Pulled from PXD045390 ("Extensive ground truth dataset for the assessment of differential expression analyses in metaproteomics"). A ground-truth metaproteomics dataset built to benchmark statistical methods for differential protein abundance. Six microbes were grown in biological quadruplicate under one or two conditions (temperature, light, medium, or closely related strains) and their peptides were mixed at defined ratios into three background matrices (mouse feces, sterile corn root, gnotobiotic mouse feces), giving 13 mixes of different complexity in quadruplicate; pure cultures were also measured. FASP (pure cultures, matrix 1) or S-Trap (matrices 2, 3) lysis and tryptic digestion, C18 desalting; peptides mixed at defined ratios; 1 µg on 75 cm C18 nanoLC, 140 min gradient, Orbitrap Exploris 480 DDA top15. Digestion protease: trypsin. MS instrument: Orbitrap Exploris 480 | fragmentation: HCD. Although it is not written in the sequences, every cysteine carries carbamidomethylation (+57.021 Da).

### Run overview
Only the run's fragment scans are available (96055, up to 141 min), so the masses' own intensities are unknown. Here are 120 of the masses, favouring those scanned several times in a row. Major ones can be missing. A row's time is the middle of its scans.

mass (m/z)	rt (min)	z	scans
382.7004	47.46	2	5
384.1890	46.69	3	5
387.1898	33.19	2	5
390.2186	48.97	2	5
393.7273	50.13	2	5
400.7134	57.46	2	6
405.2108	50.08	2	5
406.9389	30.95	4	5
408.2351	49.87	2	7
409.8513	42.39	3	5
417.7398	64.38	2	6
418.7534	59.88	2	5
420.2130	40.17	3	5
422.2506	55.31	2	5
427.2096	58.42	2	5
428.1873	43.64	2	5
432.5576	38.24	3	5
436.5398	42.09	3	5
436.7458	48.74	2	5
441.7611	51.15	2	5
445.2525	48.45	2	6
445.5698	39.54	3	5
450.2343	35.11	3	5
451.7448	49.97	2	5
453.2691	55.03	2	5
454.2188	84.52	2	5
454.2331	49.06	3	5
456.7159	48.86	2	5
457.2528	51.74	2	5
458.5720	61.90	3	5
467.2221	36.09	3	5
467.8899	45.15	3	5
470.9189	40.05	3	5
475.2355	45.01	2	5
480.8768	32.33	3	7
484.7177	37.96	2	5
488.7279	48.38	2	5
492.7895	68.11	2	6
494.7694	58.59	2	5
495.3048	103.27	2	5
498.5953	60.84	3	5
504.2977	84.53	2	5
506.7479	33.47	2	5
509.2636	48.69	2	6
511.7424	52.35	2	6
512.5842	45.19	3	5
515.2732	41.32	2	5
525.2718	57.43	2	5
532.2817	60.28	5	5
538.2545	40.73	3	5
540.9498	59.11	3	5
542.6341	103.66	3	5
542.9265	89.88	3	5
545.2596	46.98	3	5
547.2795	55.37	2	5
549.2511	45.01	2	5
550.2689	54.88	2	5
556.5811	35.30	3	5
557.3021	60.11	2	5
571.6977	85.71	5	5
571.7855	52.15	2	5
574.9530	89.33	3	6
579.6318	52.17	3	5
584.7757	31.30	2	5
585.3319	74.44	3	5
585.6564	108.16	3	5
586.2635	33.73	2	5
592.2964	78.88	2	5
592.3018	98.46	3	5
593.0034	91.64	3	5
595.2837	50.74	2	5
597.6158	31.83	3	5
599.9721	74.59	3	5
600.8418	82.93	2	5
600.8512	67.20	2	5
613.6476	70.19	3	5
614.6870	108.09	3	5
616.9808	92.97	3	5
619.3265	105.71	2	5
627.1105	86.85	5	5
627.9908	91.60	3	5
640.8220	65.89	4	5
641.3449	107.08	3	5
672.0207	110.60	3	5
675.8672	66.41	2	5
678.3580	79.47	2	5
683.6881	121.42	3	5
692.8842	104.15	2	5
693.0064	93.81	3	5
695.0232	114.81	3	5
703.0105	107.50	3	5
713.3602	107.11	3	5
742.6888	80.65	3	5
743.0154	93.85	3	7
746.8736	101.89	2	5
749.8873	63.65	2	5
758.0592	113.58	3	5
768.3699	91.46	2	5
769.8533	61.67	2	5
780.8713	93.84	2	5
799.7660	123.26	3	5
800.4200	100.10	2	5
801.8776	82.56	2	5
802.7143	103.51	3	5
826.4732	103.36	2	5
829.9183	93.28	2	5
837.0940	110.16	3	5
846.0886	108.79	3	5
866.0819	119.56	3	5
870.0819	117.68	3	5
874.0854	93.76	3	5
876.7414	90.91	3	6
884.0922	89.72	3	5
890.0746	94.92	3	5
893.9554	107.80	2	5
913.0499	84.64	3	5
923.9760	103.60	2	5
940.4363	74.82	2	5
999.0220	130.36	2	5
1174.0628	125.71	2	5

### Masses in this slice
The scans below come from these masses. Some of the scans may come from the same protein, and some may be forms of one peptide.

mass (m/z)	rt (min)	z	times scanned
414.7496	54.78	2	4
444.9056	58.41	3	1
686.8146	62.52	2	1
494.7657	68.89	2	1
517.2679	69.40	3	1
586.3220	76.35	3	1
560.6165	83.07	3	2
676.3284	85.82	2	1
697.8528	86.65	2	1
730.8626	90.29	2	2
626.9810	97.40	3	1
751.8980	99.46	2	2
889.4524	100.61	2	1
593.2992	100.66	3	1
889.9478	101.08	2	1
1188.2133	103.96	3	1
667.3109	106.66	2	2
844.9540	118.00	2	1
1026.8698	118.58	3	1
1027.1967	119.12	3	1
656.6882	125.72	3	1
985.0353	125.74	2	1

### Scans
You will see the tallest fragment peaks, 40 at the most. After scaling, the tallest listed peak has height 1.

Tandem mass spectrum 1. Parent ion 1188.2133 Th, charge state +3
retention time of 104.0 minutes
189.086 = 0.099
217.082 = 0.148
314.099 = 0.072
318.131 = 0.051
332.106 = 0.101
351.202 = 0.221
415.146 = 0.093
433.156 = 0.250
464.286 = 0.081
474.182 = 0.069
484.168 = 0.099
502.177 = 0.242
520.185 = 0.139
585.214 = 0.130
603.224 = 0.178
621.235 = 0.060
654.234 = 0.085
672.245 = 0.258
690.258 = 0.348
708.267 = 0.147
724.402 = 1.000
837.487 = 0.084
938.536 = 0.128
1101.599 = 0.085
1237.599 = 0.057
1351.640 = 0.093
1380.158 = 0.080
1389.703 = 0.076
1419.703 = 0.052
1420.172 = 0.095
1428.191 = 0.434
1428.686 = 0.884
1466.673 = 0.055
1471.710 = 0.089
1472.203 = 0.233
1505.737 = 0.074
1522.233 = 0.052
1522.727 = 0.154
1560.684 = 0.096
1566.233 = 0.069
Possible identities:
#1 DTDTSTSPGGGNLNSRPNTADDSSNYTIPYIGFK | 0.90
Labelled peaks:
| m/z | ion |
|---|---|
| 351.202 | y3 |
| 464.286 | y4 |
| 724.402 | y6 |
| 837.487 | y7 |
| 938.536 | y8 |
| 1101.599 | y9 |
| 1389.703 | y12 |
| 1428.191 | y27++ |
| 1471.710 | y28++ |
| 1522.233 | y29++ |
| 217.082 | b2 |
| 332.106 | b3 |
| 433.156 | b4 |
| 520.185 | b5 |
| 621.235 | b6 |
| 708.267 | b7 |
| 1560.684 | b16 |
| 314.099 | b3-H2O |
| 415.146 | b4-H2O |
| 502.177 | b5-H2O |
| 603.224 | b6-H2O |
| 690.258 | b7-H2O |
| 189.086 | a2 |
| 318.131 | int. TDT |
| 1428.686 | y27++ isotope |
| 1472.203 | y28++ isotope |
| 1522.727 | y29++ isotope |

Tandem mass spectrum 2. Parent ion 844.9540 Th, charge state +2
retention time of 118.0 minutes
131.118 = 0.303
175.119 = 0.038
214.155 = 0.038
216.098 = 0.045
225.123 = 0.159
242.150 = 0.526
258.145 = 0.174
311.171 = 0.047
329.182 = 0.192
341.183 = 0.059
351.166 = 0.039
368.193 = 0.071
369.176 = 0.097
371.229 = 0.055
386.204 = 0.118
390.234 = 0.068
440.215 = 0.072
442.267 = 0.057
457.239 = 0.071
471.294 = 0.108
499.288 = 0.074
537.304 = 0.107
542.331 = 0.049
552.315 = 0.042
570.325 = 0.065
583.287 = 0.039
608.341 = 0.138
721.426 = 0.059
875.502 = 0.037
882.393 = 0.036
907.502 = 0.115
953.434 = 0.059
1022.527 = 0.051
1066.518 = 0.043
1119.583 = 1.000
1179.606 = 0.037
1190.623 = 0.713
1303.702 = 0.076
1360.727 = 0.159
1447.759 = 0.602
Possible identities:
#1 LQSGIAPDWLAFGSVK | 0.99
Labelled peaks:
| m/z | ion |
|---|---|
| 390.234 | y4 |
| 537.304 | y5 |
| 608.341 | y6 |
| 721.426 | y7 |
| 907.502 | y8 |
| 1022.527 | y9 |
| 1119.583 | y10 |
| 1190.623 | y11 |
| 1303.702 | y12 |
| 1360.727 | y13 |
| 1447.759 | y14 |
| 242.150 | b2 |
| 329.182 | b3 |
| 386.204 | b4 |
| 499.288 | b5 |
| 570.325 | b6 |
| 225.123 | b2-NH3 |
| 311.171 | b3-H2O |
| 368.193 | b4-H2O |
| 369.176 | b4-NH3 |
| 552.315 | b6-H2O |
| 214.155 | a2 |
| 471.294 | a5 |
| 542.331 | a6 |
| 216.098 | int. QS |
| 258.145 | int. SGI |
| 583.287 | int. PDWLA |

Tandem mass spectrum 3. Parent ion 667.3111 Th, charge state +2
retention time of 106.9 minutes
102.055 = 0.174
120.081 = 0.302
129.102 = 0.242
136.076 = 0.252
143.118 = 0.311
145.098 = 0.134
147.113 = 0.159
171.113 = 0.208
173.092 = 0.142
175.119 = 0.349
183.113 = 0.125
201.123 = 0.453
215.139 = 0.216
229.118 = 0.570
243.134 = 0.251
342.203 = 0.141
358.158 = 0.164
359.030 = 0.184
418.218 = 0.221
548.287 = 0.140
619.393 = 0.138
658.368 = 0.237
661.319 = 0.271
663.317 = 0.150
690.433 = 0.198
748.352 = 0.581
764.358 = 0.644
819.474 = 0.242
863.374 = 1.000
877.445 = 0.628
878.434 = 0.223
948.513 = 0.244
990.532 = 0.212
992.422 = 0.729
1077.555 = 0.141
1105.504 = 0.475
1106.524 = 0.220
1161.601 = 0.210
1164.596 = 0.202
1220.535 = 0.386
Possible identities:
#1 LDLEDSGWGWR | 0.99
Labelled peaks:
| m/z | ion |
|---|---|
| 175.119 | y1 |
| 418.218 | y3 |
| 661.319 | y5 |
| 748.352 | y6 |
| 863.374 | y7 |
| 992.422 | y8 |
| 1105.504 | y9 |
| 1220.535 | y10 |
| 229.118 | b2 |
| 342.203 | b3 |
| 201.123 | a2 |
| 215.139 | int. LE-CO |
| 243.134 | int. LE |
| 358.158 | int. DLE |
| 102.055 | immonium E |
Looks chimeric with: ATGNLLTDMLER [z=2] - b2 173.092, y4 548.287, y5 663.317, y6 764.358, y7 877.445, y8 990.532

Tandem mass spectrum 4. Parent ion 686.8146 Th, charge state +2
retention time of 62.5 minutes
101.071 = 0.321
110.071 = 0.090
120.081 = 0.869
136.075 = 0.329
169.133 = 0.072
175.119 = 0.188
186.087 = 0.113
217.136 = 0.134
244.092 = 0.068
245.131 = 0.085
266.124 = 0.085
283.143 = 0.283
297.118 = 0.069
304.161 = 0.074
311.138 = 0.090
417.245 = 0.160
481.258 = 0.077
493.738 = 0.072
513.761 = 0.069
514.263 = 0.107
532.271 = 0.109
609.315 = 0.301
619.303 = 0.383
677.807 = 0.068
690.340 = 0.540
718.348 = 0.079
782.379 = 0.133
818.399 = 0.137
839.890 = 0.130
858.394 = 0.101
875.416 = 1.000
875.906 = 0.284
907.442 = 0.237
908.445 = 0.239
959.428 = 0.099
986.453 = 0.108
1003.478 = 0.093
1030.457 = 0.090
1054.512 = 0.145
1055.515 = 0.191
Possible identities:
#1 QDVAGYEAYAER at M+1 | 0.15
#2 LGADGQPDDSEIR | 0.10
Another sequence also explains some of the peaks.
Labelled peaks, taking the likeliest candidate:
| m/z | ion |
|---|---|
| 175.119 | y1 |
| 304.161 | y2 |
| 244.092 | b2 |
| 101.071 | a1 |
| 677.807 | parent-NH3++ |
| 136.075 | immonium Y |

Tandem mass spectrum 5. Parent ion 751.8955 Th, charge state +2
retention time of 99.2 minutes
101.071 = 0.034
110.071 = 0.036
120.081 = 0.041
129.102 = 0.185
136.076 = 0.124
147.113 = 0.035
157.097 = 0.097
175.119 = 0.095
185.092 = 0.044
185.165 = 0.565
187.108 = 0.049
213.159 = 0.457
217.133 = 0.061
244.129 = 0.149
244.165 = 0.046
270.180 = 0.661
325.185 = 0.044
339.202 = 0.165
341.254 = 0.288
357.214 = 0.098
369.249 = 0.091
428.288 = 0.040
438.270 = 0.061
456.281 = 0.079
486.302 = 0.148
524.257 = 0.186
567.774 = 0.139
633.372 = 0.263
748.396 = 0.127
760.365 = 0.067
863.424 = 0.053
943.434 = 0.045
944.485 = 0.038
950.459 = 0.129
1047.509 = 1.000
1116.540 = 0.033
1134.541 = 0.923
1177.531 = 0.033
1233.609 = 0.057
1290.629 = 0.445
Possible identities:
#1 VLGVSPSDDFPTIR | 0.99
Labelled peaks:
| m/z | ion |
|---|---|
| 175.119 | y1 |
| 486.302 | y4 |
| 633.372 | y5 |
| 748.396 | y6 |
| 863.424 | y7 |
| 950.459 | y8 |
| 1047.509 | y9 |
| 524.257 | y9++ |
| 1134.541 | y10 |
| 567.774 | y10++ |
| 1233.609 | y11 |
| 1290.629 | y12 |
| 213.159 | b2 |
| 270.180 | b3 |
| 369.249 | b4 |
| 456.281 | b5 |
| 1116.540 | y10-H2O |
| 438.270 | b5-H2O |
| 185.165 | a2 |
| 341.254 | a4 |
| 428.288 | a5 |
| 129.102 | int. GV-CO |
| 157.097 | int. GV |
| 185.092 | int. SP |
| 187.108 | int. VS |
| 244.129 | int. GVS |
| 357.214 | int. LGVS |
| 120.081 | immonium F |

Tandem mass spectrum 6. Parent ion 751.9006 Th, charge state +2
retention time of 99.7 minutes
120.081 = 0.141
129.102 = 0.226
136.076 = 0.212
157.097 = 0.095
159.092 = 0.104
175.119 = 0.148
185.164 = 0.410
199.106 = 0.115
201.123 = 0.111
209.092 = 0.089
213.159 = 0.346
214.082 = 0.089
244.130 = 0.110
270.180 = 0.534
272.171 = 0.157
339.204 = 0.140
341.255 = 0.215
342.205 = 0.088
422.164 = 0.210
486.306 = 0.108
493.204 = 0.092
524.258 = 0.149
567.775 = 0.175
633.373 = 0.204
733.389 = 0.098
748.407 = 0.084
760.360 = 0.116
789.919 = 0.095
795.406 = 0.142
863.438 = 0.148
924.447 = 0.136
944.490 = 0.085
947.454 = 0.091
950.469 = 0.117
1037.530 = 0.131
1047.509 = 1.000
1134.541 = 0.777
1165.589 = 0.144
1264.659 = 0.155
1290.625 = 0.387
The same precursor as scan 5 and at about the same time. The peaks in common include scan 5's y5, y6, y8, y9, y9++, y10, y10++ and y12.
Possible identities:
#1 VLGVSPSDDFPTIR | 0.99
Labelled peaks:
| m/z | ion |
|---|---|
| 175.119 | y1 |
| 486.306 | y4 |
| 633.373 | y5 |
| 748.407 | y6 |
| 950.469 | y8 |
| 1047.509 | y9 |
| 524.258 | y9++ |
| 1134.541 | y10 |
| 567.775 | y10++ |
| 1290.625 | y12 |
| 213.159 | b2 |
| 270.180 | b3 |
| 185.164 | a2 |
| 129.102 | int. GV-CO |
| 157.097 | int. GV |
| 199.106 | int. PT |
| 244.130 | int. GVS |
| 120.081 | immonium F |
Looks chimeric with: EPSGSAFNSIVQLEHESGIPR [z=3] - y2 272.171, y7 795.406, y8 924.447, y9 1037.530, y10 1165.589, y11 1264.659

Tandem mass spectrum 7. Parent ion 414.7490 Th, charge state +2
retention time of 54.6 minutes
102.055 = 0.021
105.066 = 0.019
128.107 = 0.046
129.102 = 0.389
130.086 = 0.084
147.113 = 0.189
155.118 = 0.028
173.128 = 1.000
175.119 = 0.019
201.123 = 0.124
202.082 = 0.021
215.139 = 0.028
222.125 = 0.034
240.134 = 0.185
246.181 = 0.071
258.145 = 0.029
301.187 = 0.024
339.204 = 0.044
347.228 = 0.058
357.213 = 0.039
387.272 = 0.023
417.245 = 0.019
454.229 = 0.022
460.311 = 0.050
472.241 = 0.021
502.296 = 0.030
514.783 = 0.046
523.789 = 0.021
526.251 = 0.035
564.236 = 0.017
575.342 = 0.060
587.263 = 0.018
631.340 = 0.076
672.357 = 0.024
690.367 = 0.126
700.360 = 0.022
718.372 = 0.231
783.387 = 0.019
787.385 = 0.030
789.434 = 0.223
Possible identities: unidentified

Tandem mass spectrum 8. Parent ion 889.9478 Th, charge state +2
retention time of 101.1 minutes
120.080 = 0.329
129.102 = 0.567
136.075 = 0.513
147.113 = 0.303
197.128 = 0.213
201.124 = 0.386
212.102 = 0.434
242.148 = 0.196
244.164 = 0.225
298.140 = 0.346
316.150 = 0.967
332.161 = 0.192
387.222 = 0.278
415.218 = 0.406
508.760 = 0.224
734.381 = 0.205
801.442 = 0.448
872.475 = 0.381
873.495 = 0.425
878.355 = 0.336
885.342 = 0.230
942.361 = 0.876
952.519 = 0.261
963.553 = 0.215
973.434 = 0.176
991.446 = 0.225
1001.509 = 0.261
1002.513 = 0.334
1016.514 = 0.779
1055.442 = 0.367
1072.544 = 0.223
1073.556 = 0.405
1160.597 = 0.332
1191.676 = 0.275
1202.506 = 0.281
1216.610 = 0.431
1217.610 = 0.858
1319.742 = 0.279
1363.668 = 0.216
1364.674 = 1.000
Possible identities:
#1 VTDVFGSAEAPDSLELK at M+1 | 0.99
Labelled peaks:
| m/z | ion |
|---|---|
| 147.113 | y1 |
| 801.442 | y7 |
| 872.475 | y8 |
| 1001.509 | y9 |
| 1072.544 | y10 |
| 1216.610 | y12 |
| 1363.668 | y13 |
| 201.124 | b2 |
| 316.150 | b3 |
| 415.218 | b4 |
| 129.102 | y1-H2O |
| 298.140 | b3-H2O |
| 387.222 | a4 |
| 120.080 | immonium F |
| 1002.513 | y9 isotope |
| 1073.556 | y10 isotope |
| 1217.610 | y12 isotope |
| 1364.674 | y13 isotope |

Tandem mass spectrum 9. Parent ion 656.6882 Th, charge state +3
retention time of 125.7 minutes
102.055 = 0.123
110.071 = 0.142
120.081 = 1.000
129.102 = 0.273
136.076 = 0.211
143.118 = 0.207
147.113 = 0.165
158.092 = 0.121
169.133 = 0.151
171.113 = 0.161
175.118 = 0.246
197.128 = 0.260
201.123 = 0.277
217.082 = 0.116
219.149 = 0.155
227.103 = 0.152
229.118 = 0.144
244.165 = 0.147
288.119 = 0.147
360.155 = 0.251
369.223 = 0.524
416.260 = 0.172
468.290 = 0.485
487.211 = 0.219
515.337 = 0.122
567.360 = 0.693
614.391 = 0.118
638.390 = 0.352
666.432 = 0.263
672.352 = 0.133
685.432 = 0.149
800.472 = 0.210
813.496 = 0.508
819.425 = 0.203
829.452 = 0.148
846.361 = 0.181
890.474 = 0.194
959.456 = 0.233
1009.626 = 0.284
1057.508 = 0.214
Possible identities:
#1 TDAAQPFDIPVFVVVPPR | 0.99
Labelled peaks:
| m/z | ion |
|---|---|
| 175.118 | y1 |
| 369.223 | y3 |
| 468.290 | y4 |
| 567.360 | y5 |
| 666.432 | y6 |
| 813.496 | y7 |
| 1009.626 | y9 |
| 217.082 | b2 |
| 288.119 | b3 |
| 487.211 | b5 |
| 846.361 | b8 |
| 959.456 | b9 |
| 158.092 | y1-NH3 |
| 169.133 | int. PV-CO |
| 197.128 | int. PV |
| 201.123 | int. DI-CO |
| 229.118 | int. DI |
| 360.155 | int. PFD |
| 120.081 | immonium F |

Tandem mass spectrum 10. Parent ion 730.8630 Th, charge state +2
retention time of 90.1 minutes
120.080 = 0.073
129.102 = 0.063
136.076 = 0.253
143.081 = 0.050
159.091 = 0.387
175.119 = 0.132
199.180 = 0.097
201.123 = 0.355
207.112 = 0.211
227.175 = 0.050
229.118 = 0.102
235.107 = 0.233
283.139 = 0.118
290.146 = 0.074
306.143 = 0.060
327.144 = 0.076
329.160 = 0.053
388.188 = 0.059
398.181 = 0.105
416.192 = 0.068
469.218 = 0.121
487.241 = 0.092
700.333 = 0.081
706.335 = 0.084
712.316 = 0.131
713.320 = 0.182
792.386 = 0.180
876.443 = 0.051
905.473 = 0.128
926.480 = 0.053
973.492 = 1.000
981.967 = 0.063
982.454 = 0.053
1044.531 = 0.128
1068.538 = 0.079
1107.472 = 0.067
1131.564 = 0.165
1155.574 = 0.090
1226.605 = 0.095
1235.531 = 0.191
Possible identities:
#1 AYASYISDAVMAAK | 0.90
Labelled peaks:
| m/z | ion |
|---|---|
| 792.386 | y8 |
| 905.473 | y9 |
| 1068.538 | y10 |
| 1155.574 | y11 |
| 1226.605 | y12 |
| 235.107 | b2 |
| 306.143 | b3 |
| 129.102 | y1-H2O |
| 201.123 | y2-NH3 |
| 388.188 | y8-NH3++ |
| 207.112 | a2 |
| 136.076 | immonium Y |
Looks chimeric with: AAWSAPGISTLDDR [z=2] - b2 143.081, y1 175.119, y2 290.146, b3 329.160, b4 416.192, y6 706.335, y8 876.443, y9 973.492, y10 1044.531, y11 1131.564

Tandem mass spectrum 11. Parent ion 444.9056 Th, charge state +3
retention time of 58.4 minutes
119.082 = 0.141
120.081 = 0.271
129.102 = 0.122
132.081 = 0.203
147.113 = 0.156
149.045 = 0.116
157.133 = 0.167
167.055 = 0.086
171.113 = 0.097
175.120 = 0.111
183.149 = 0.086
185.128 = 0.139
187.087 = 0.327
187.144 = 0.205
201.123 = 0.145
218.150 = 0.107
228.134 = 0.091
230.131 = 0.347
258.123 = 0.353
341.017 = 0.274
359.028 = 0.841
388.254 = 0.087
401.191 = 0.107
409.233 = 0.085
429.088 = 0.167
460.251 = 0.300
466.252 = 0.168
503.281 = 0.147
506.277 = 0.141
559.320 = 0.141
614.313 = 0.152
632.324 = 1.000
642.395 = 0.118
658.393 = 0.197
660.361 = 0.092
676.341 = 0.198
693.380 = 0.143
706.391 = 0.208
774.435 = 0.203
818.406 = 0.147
Possible identities:
#1 LNDSPINLGPHR | 0.90
Labelled peaks:
| m/z | ion |
|---|---|
| 175.120 | y1 |
| 409.233 | y3 |
| 466.252 | y4 |
| 693.380 | y6 |
| 228.134 | b2 |
Looks chimeric with: AWEDGLAK [z=2] - y1 147.113, y2 218.150, b2 258.123, y4 388.254, y5 503.281, y6 632.324, y7 818.406

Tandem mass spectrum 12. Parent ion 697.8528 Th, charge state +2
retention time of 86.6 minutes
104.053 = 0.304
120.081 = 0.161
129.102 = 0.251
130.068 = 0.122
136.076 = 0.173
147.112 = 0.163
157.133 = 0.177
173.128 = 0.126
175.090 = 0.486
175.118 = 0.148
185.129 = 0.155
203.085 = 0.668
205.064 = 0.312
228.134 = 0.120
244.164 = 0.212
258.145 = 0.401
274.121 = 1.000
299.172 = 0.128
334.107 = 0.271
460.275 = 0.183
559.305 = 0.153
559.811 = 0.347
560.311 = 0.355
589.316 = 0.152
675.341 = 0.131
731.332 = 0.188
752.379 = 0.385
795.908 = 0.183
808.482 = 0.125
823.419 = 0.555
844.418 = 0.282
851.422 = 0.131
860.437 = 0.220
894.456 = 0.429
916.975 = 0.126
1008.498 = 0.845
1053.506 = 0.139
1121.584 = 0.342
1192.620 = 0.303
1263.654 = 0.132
Possible identities:
#1 MAALNAAYEAIEK | 0.99
Labelled peaks:
| m/z | ion |
|---|---|
| 147.112 | y1 |
| 460.275 | y4 |
| 589.316 | y5 |
| 752.379 | y6 |
| 823.419 | y7 |
| 894.456 | y8 |
| 1008.498 | y9 |
| 1121.584 | y10 |
| 1192.620 | y11 |
| 1263.654 | y12 |
| 203.085 | b2 |
| 274.121 | b3 |
| 129.102 | y1-H2O |
| 258.145 | y2-H2O |
| 175.090 | a2 |
| 157.133 | int. AL-CO |
| 185.129 | int. AL |
| 228.134 | int. LN |
| 299.172 | int. ALN |
| 104.053 | immonium M |
| 136.076 | immonium Y |

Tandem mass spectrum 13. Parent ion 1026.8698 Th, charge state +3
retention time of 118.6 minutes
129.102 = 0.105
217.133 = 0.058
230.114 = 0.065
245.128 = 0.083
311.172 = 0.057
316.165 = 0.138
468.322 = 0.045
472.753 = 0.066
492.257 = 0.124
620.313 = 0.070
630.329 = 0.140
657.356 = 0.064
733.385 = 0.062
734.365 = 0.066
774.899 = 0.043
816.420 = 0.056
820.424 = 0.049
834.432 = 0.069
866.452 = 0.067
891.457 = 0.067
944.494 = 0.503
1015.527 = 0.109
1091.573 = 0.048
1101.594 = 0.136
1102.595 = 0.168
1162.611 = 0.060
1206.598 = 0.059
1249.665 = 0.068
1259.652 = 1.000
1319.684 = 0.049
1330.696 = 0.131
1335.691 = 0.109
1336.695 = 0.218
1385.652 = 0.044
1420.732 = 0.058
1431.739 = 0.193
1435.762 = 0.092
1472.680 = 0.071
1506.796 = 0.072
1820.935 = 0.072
Possible identities:
#1 VKYDNLTGTVDLTQVTAPFAPLNGAPYGR | 0.99
Labelled peaks:
| m/z | ion |
|---|---|
| 492.257 | y4 |
| 734.365 | y7 |
| 944.494 | y9 |
| 472.753 | y9++ |
| 1015.527 | y10 |
| 1162.611 | y11 |
| 1259.652 | y12 |
| 630.329 | y12++ |
| 1330.696 | y13 |
| 1431.739 | y14 |
| 733.385 | b6 |
| 834.432 | b7 |
| 891.457 | b8 |
| 1091.573 | b10 |
| 1206.598 | b11 |
| 1319.684 | b12 |
| 1420.732 | b13 |
| 774.899 | b14++ |
| 1335.691 | y26-H2O++ |
| 816.420 | b7-H2O |
| 866.452 | b16-NH3++ |
| 1249.665 | b24-H2O++ |
| 217.133 | int. PF-CO |
| 230.114 | int. TQ |
| 245.128 | int. PF |
| 316.165 | int. APF |

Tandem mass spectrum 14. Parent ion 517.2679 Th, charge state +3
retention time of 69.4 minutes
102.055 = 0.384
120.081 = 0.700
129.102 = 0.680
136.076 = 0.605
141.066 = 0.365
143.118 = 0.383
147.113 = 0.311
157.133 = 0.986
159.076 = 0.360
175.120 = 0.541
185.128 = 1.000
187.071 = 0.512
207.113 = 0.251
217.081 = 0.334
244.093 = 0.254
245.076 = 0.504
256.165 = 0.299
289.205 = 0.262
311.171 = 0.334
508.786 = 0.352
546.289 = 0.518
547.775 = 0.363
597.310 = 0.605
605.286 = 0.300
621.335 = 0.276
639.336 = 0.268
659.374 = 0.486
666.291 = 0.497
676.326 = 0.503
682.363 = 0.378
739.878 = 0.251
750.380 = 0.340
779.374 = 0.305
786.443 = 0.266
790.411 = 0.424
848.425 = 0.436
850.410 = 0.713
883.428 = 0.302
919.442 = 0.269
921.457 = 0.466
Possible identities:
#1 ADGIVSEKEVEAFR | 0.99
Labelled peaks:
| m/z | ion |
|---|---|
| 175.120 | y1 |
| 621.335 | y5 |
| 311.171 | y5++ |
| 750.380 | y6 |
| 547.775 | y9++ |
| 597.310 | y10++ |
| 682.363 | y12++ |
| 739.878 | y13++ |
| 187.071 | b2 |
| 244.093 | b3 |
| 159.076 | a2 |
| 102.055 | immonium E |
| 120.081 | immonium F |

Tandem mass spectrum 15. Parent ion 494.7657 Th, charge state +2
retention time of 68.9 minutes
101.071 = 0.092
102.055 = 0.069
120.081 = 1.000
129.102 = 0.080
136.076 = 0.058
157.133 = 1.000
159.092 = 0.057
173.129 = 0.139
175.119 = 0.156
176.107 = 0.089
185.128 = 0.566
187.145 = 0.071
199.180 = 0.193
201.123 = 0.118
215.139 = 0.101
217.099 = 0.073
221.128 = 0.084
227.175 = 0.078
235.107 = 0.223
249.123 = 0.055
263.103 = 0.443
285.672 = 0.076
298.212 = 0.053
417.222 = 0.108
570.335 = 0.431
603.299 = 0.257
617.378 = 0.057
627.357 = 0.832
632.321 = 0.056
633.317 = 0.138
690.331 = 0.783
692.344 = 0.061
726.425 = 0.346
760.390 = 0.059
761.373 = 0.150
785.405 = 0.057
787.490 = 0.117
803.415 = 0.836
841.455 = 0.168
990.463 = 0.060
Possible identities:
#1 FDVGPGQLR | 0.99
Labelled peaks:
| m/z | ion |
|---|---|
| 175.119 | y1 |
| 570.335 | y5 |
| 285.672 | y5++ |
| 627.357 | y6 |
| 726.425 | y7 |
| 841.455 | y8 |
| 263.103 | b2 |
| 235.107 | a2 |
| 101.071 | immonium Q |
| 120.081 | immonium F |

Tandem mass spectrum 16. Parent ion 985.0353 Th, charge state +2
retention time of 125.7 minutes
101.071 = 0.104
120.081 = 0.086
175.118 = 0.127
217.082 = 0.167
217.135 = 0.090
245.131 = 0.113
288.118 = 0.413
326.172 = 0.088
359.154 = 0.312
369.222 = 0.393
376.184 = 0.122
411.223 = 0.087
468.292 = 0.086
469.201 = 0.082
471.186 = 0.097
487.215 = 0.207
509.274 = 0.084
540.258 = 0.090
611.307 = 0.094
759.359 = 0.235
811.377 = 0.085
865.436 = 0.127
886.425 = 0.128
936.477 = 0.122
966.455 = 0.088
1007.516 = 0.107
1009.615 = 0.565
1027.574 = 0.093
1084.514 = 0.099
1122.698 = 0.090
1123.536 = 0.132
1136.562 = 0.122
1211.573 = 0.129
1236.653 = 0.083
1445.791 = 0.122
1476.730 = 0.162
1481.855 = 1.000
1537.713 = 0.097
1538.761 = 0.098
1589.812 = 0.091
Possible identities:
#1 TDAAQPFDIPVFVVVPPR at M+1 | 0.99
Labelled peaks:
| m/z | ion |
|---|---|
| 175.118 | y1 |
| 369.222 | y3 |
| 468.292 | y4 |
| 1009.615 | y9 |
| 1122.698 | y10 |
| 1481.855 | y13 |
| 217.082 | b2 |
| 288.118 | b3 |
| 359.154 | b4 |
| 487.215 | b5 |
| 469.201 | b5-H2O |
| 326.172 | int. DIP |
| 376.184 | int. FDI |
| 101.071 | immonium Q |
| 120.081 | immonium F |

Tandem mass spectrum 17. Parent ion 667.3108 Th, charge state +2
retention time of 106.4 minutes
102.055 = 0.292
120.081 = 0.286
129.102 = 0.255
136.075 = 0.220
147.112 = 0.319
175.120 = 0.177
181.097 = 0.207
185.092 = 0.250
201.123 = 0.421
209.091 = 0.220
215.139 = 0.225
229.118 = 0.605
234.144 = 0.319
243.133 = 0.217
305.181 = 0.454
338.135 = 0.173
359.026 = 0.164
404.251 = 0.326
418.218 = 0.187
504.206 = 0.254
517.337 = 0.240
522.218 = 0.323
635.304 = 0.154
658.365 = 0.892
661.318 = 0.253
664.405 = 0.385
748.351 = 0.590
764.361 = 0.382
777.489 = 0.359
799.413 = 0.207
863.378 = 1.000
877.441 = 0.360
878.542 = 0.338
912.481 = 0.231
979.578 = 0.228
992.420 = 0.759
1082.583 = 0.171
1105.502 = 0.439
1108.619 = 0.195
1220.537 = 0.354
The same precursor as scan 3 and at about the same time. Recurring here: that scan's y1, y3, y5, y6, y7, y8, y9 and y10.
Possible identities:
#1 LDLEDSGWGWR | 0.99
Labelled peaks:
| m/z | ion |
|---|---|
| 175.120 | y1 |
| 418.218 | y3 |
| 661.318 | y5 |
| 748.351 | y6 |
| 863.378 | y7 |
| 992.420 | y8 |
| 1105.502 | y9 |
| 1220.537 | y10 |
| 229.118 | b2 |
| 201.123 | a2 |
| 102.055 | immonium E |

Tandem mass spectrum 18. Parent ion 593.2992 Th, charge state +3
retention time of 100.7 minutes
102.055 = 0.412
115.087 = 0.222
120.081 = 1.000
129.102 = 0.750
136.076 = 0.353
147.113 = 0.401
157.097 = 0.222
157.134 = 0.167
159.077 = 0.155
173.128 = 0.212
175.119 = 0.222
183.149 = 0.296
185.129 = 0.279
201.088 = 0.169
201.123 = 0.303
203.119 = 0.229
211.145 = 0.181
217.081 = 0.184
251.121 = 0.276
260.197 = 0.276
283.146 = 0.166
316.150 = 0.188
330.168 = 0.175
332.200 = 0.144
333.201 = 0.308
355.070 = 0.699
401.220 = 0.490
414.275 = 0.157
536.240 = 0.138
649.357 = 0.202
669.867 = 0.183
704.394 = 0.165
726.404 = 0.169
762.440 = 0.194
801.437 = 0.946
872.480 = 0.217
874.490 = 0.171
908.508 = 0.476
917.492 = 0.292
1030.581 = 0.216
Possible identities:
#1 VTDVFGSAEAPDSLELK | 0.90
Labelled peaks:
| m/z | ion |
|---|---|
| 147.113 | y1 |
| 260.197 | y2 |
| 704.394 | y6 |
| 801.437 | y7 |
| 401.220 | y7++ |
| 872.480 | y8 |
| 201.123 | b2 |
| 316.150 | b3 |
| 129.102 | y1-H2O |
| 173.128 | a2 |
| 330.168 | int. SLE |
| 102.055 | immonium E |
| 120.081 | immonium F |

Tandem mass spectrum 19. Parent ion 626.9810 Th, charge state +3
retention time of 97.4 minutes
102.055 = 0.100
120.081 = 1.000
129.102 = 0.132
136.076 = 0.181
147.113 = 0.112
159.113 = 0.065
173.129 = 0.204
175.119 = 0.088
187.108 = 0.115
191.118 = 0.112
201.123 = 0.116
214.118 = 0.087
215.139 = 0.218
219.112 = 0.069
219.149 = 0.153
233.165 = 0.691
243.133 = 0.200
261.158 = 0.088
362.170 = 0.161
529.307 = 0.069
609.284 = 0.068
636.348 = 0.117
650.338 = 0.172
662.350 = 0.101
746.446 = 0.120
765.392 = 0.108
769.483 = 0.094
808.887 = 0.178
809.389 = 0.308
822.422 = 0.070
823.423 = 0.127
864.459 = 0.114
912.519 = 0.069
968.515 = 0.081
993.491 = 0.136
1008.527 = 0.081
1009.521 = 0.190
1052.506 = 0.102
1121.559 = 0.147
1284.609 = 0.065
Possible identities:
#1 FIGGAFYQEVEGFKER at M+2 | 0.99
Labelled peaks:
| m/z | ion |
|---|---|
| 175.119 | y1 |
| 636.348 | y5 |
| 765.392 | y6 |
| 864.459 | y7 |
| 993.491 | y8 |
| 1121.559 | y9 |
| 1284.609 | y10 |
| 808.887 | y14++ |
| 261.158 | b2 |
| 233.165 | a2 |
| 191.118 | int. AF-CO |
| 219.112 | int. AF |
| 102.055 | immonium E |
| 120.081 | immonium F |
| 136.076 | immonium Y |
| 809.389 | y14++ isotope |

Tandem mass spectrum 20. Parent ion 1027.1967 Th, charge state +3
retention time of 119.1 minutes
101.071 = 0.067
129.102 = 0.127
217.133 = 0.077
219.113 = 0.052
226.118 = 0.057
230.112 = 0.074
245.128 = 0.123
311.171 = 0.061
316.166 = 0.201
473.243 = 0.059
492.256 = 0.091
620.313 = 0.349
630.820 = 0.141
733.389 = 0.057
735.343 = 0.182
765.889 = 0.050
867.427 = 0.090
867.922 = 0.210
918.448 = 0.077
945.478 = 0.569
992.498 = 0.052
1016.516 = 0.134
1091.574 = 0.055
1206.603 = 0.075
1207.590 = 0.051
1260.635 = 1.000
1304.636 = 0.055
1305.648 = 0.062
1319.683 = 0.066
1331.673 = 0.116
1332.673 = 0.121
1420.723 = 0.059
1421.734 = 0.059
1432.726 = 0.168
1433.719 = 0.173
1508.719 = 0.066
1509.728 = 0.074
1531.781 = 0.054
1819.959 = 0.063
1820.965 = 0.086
Compared with scan 13, this peptide measures about 0.98 Da heavier. The peaks in common include that scan's b6, b10, b11, b12, b13 and y4. Moved by the same mass, divided by the ion's charge: that scan's y7 to 735.343, y9 to 945.478, y9++ to 473.243, y10 to 1016.516, y12 to 1260.635.
Possible identities:
#1 VKYDNLTGTVDLTQVTAPFAPLN[Deamidated]GAPYGR | 0.98
Labelled peaks:
| m/z | ion |
|---|---|
| 492.256 | y4 |
| 735.343 | y7 |
| 945.478 | y9 |
| 473.243 | y9++ |
| 1016.516 | y10 |
| 1260.635 | y12 |
| 630.820 | y12++ |
| 1331.673 | y13 |
| 1432.726 | y14 |
| 1531.781 | y15 |
| 733.389 | b6 |
| 992.498 | b9 |
| 1091.574 | b10 |
| 1206.603 | b11 |
| 1319.683 | b12 |
| 1420.723 | b13 |
| 1819.959 | b17 |
| 765.889 | b14-H2O++ |
| 217.133 | int. PF-CO |
| 219.113 | int. FA |
| 226.118 | int. GAP |
| 230.112 | int. TQ |
| 245.128 | int. PF |
| 316.166 | int. APF |
| 101.071 | immonium Q |
| 1332.673 | y13 isotope |
| 1421.734 | b13 isotope |
| 1433.719 | y14 isotope |
| 1820.965 | b17 isotope |

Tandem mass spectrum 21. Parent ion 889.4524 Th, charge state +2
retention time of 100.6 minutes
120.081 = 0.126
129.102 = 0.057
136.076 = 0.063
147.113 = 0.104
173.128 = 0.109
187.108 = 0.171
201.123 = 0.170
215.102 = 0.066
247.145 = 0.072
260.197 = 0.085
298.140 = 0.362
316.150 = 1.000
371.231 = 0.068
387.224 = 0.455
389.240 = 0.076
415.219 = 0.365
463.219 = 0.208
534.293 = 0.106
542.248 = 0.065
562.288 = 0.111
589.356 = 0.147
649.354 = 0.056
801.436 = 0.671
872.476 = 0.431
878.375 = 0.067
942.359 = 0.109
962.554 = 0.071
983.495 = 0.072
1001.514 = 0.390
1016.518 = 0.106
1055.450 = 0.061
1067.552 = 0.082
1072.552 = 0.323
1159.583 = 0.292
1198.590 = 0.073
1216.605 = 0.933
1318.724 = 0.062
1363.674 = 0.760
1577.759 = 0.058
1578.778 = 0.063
The same neutral mass as scan 18, in a different charge state and at about the same time. Recurring here: that scan's b2, b3, y1, y2, y7 and y8.
Possible identities:
#1 VTDVFGSAEAPDSLELK | 0.90
Labelled peaks:
| m/z | ion |
|---|---|
| 147.113 | y1 |
| 260.197 | y2 |
| 389.240 | y3 |
| 589.356 | y5 |
| 801.436 | y7 |
| 872.476 | y8 |
| 1001.514 | y9 |
| 1072.552 | y10 |
| 1159.583 | y11 |
| 1216.605 | y12 |
| 1363.674 | y13 |
| 1577.759 | y15 |
| 201.123 | b2 |
| 316.150 | b3 |
| 415.219 | b4 |
| 562.288 | b5 |
| 129.102 | y1-H2O |
| 371.231 | y3-H2O |
| 983.495 | y9-H2O |
| 1198.590 | y12-H2O |
| 298.140 | b3-H2O |
| 173.128 | a2 |
| 387.224 | a4 |
| 534.293 | a5 |
| 187.108 | int. DV-CO |
| 215.102 | int. DV |
| 247.145 | int. VF |
| 463.219 | int. TDVF |
| 542.248 | int. PDSLE |
| 120.081 | immonium F |

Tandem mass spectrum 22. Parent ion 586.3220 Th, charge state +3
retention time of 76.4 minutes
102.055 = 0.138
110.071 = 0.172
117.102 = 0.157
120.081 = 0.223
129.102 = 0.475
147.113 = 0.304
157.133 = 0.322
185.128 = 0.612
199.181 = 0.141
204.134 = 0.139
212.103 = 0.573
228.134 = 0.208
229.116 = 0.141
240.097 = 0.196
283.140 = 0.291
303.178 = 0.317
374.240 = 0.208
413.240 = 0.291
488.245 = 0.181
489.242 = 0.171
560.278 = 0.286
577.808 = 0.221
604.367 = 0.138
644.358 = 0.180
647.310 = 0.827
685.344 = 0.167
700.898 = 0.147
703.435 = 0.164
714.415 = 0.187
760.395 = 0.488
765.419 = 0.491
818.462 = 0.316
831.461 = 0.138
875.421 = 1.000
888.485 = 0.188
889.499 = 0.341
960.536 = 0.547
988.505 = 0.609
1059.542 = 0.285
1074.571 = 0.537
Possible identities:
#1 VQELYRPINPADTLK | 0.80
Labelled peaks:
| m/z | ion |
|---|---|
| 147.113 | y1 |
| 644.358 | y6 |
| 700.898 | y12++ |
| 765.419 | y13++ |
| 228.134 | b2 |
| 129.102 | y1-H2O |
| 102.055 | immonium E |
Looks chimeric with: IAIDLSAADQR [z=2] - b2 185.128, y2 303.178, b4 413.240, y4 489.242, y5 560.278, y6 647.310, y7 760.395, y8 875.421, y9 988.505, y10 1059.542

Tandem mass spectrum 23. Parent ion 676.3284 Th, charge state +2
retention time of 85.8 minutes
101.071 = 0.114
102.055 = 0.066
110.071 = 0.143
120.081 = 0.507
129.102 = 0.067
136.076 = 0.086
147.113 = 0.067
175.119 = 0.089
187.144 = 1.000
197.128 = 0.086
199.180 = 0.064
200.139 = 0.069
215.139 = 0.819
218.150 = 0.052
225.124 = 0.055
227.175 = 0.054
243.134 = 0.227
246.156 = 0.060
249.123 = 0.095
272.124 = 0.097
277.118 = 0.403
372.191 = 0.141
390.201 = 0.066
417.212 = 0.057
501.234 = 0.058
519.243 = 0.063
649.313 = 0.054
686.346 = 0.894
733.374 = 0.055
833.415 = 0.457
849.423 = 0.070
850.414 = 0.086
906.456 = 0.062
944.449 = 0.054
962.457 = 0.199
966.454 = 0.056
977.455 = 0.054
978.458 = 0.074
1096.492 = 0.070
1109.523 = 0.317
Possible identities:
#1 EIFEFPQDQAK | 0.99
Labelled peaks:
| m/z | ion |
|---|---|
| 147.113 | y1 |
| 218.150 | y2 |
| 686.346 | y6 |
| 833.415 | y7 |
| 417.212 | y7++ |
| 962.457 | y8 |
| 1109.523 | y9 |
| 243.134 | b2 |
| 390.201 | b3 |
| 519.243 | b4 |
| 129.102 | y1-H2O |
| 200.139 | y2-H2O |
| 944.449 | y8-H2O |
| 225.124 | b2-H2O |
| 372.191 | b3-H2O |
| 501.234 | b4-H2O |
| 102.055 | a1 |
| 215.139 | a2 |
| 249.123 | int. FE-CO |
| 277.118 | int. FE |
| 101.071 | immonium Q |
| 120.081 | immonium F |

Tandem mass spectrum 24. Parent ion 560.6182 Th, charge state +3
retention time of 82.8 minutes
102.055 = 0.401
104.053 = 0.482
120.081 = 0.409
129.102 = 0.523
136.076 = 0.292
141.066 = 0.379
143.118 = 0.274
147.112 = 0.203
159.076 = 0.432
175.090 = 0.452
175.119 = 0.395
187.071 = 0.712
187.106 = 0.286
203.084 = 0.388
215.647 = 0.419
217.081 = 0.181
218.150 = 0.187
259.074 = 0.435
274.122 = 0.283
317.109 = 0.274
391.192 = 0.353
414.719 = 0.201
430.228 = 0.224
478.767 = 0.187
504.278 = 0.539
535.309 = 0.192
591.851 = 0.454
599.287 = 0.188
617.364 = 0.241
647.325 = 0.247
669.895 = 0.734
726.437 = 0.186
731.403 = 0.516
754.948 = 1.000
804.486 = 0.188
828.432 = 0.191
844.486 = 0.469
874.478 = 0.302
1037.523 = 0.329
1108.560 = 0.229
Compared with scan 12, this peptide measures about 285.14 Da heavier. Shared peaks include scan 12's b2 and b3. Moved by the same mass: scan 12's y6 to 1037.523 (y8 here), y7 to 1108.560 (y9 here).
Possible identities:
#1 MAALNAAYEAIEKER | 0.99
Labelled peaks:
| m/z | ion |
|---|---|
| 175.119 | y1 |
| 1037.523 | y8 |
| 1108.560 | y9 |
| 647.325 | y11++ |
| 203.084 | b2 |
| 274.122 | b3 |
| 175.090 | a2 |
| 102.055 | immonium E |
| 104.053 | immonium M |
| 136.076 | immonium Y |

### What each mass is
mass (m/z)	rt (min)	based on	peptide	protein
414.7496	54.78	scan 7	unknown	-
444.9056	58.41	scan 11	LNDSPINLGPHR	Transmembrane protein (Q7WYS7)
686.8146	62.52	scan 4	QDVAGYEAYAER at M+1 (only a guess)	DnaJ-like chaperone (Q1ME19), if the peptide is right
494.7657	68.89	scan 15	FDVGPGQLR	Outer membrane transport protein (Q1MHN5)
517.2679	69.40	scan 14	ADGIVSEKEVEAFR	DnaJ-like chaperone (Q1ME19)
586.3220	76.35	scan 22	VQELYRPINPADTLK (uncertain)	Transmembrane protein (Q7WYS7), if the peptide is right
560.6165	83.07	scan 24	MAALNAAYEAIEKER	DnaJ-like chaperone (Q1ME19)
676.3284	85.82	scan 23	EIFEFPQDQAK	DnaJ-like chaperone (Q1ME19)
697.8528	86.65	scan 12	MAALNAAYEAIEK	DnaJ-like chaperone (Q1ME19)
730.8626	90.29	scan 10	AYASYISDAVMAAK	Transmembrane protein (Q7WYS7)
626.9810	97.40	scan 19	FIGGAFYQEVEGFKER at M+2	Outer membrane transport protein (Q1MHN5)
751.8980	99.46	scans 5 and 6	VLGVSPSDDFPTIR	DnaJ-like chaperone (Q1ME19)
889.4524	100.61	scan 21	VTDVFGSAEAPDSLELK	Outer membrane transport protein (Q1MHN5)
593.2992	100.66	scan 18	VTDVFGSAEAPDSLELK	Outer membrane transport protein (Q1MHN5)
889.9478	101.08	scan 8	VTDVFGSAEAPDSLELK at M+1	Outer membrane transport protein (Q1MHN5)
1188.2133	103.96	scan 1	DTDTSTSPGGGNLNSRPNTADDSSNYTIPYIGFK	Outer membrane transport protein (Q1MHN5)
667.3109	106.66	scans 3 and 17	LDLEDSGWGWR	Outer membrane transport protein (Q1MHN5)
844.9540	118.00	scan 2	LQSGIAPDWLAFGSVK	Outer membrane transport protein (Q1MHN5)
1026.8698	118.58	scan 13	VKYDNLTGTVDLTQVTAPFAPLNGAPYGR	Outer membrane transport protein (Q1MHN5)
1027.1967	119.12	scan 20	VKYDNLTGTVDLTQVTAPFAPLN[Deamidated]GAPYGR	Outer membrane transport protein (Q1MHN5)
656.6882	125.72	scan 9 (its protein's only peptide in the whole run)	TDAAQPFDIPVFVVVPPR	AraC family transcriptional regulator (Q1M3E4) (rests on one peptide)
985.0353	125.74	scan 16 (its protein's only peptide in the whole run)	TDAAQPFDIPVFVVVPPR at M+1	AraC family transcriptional regulator (Q1M3E4) (rests on one peptide)

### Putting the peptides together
- Scans 1, 2, 3, 8, 13, 15, 17, 18, 19, 20 and 21: 7 peptides of Outer membrane transport protein (RL2036, Q1MHN5, Rhizobium johnstonii). These scans cover residues 64-97, 148-172, 190-200 and 222-283 of its 426 residues.
- Scans 5, 6, 12, 14, 23 and 24: 5 peptides of DnaJ-like chaperone (RL3321, Q1ME19, Rhizobium johnstonii). These scans cover residues 56-80, 173-186 and 218-232 of its 235 residues. Scan 4 may belong here too.
- Scans 10 and 11: 2 peptides of Transmembrane protein (RL0806, Q7WYS7, Rhizobium johnstonii). These scans cover residues 447-458 and 466-479 of its 612 residues. Scan 22 may belong here too.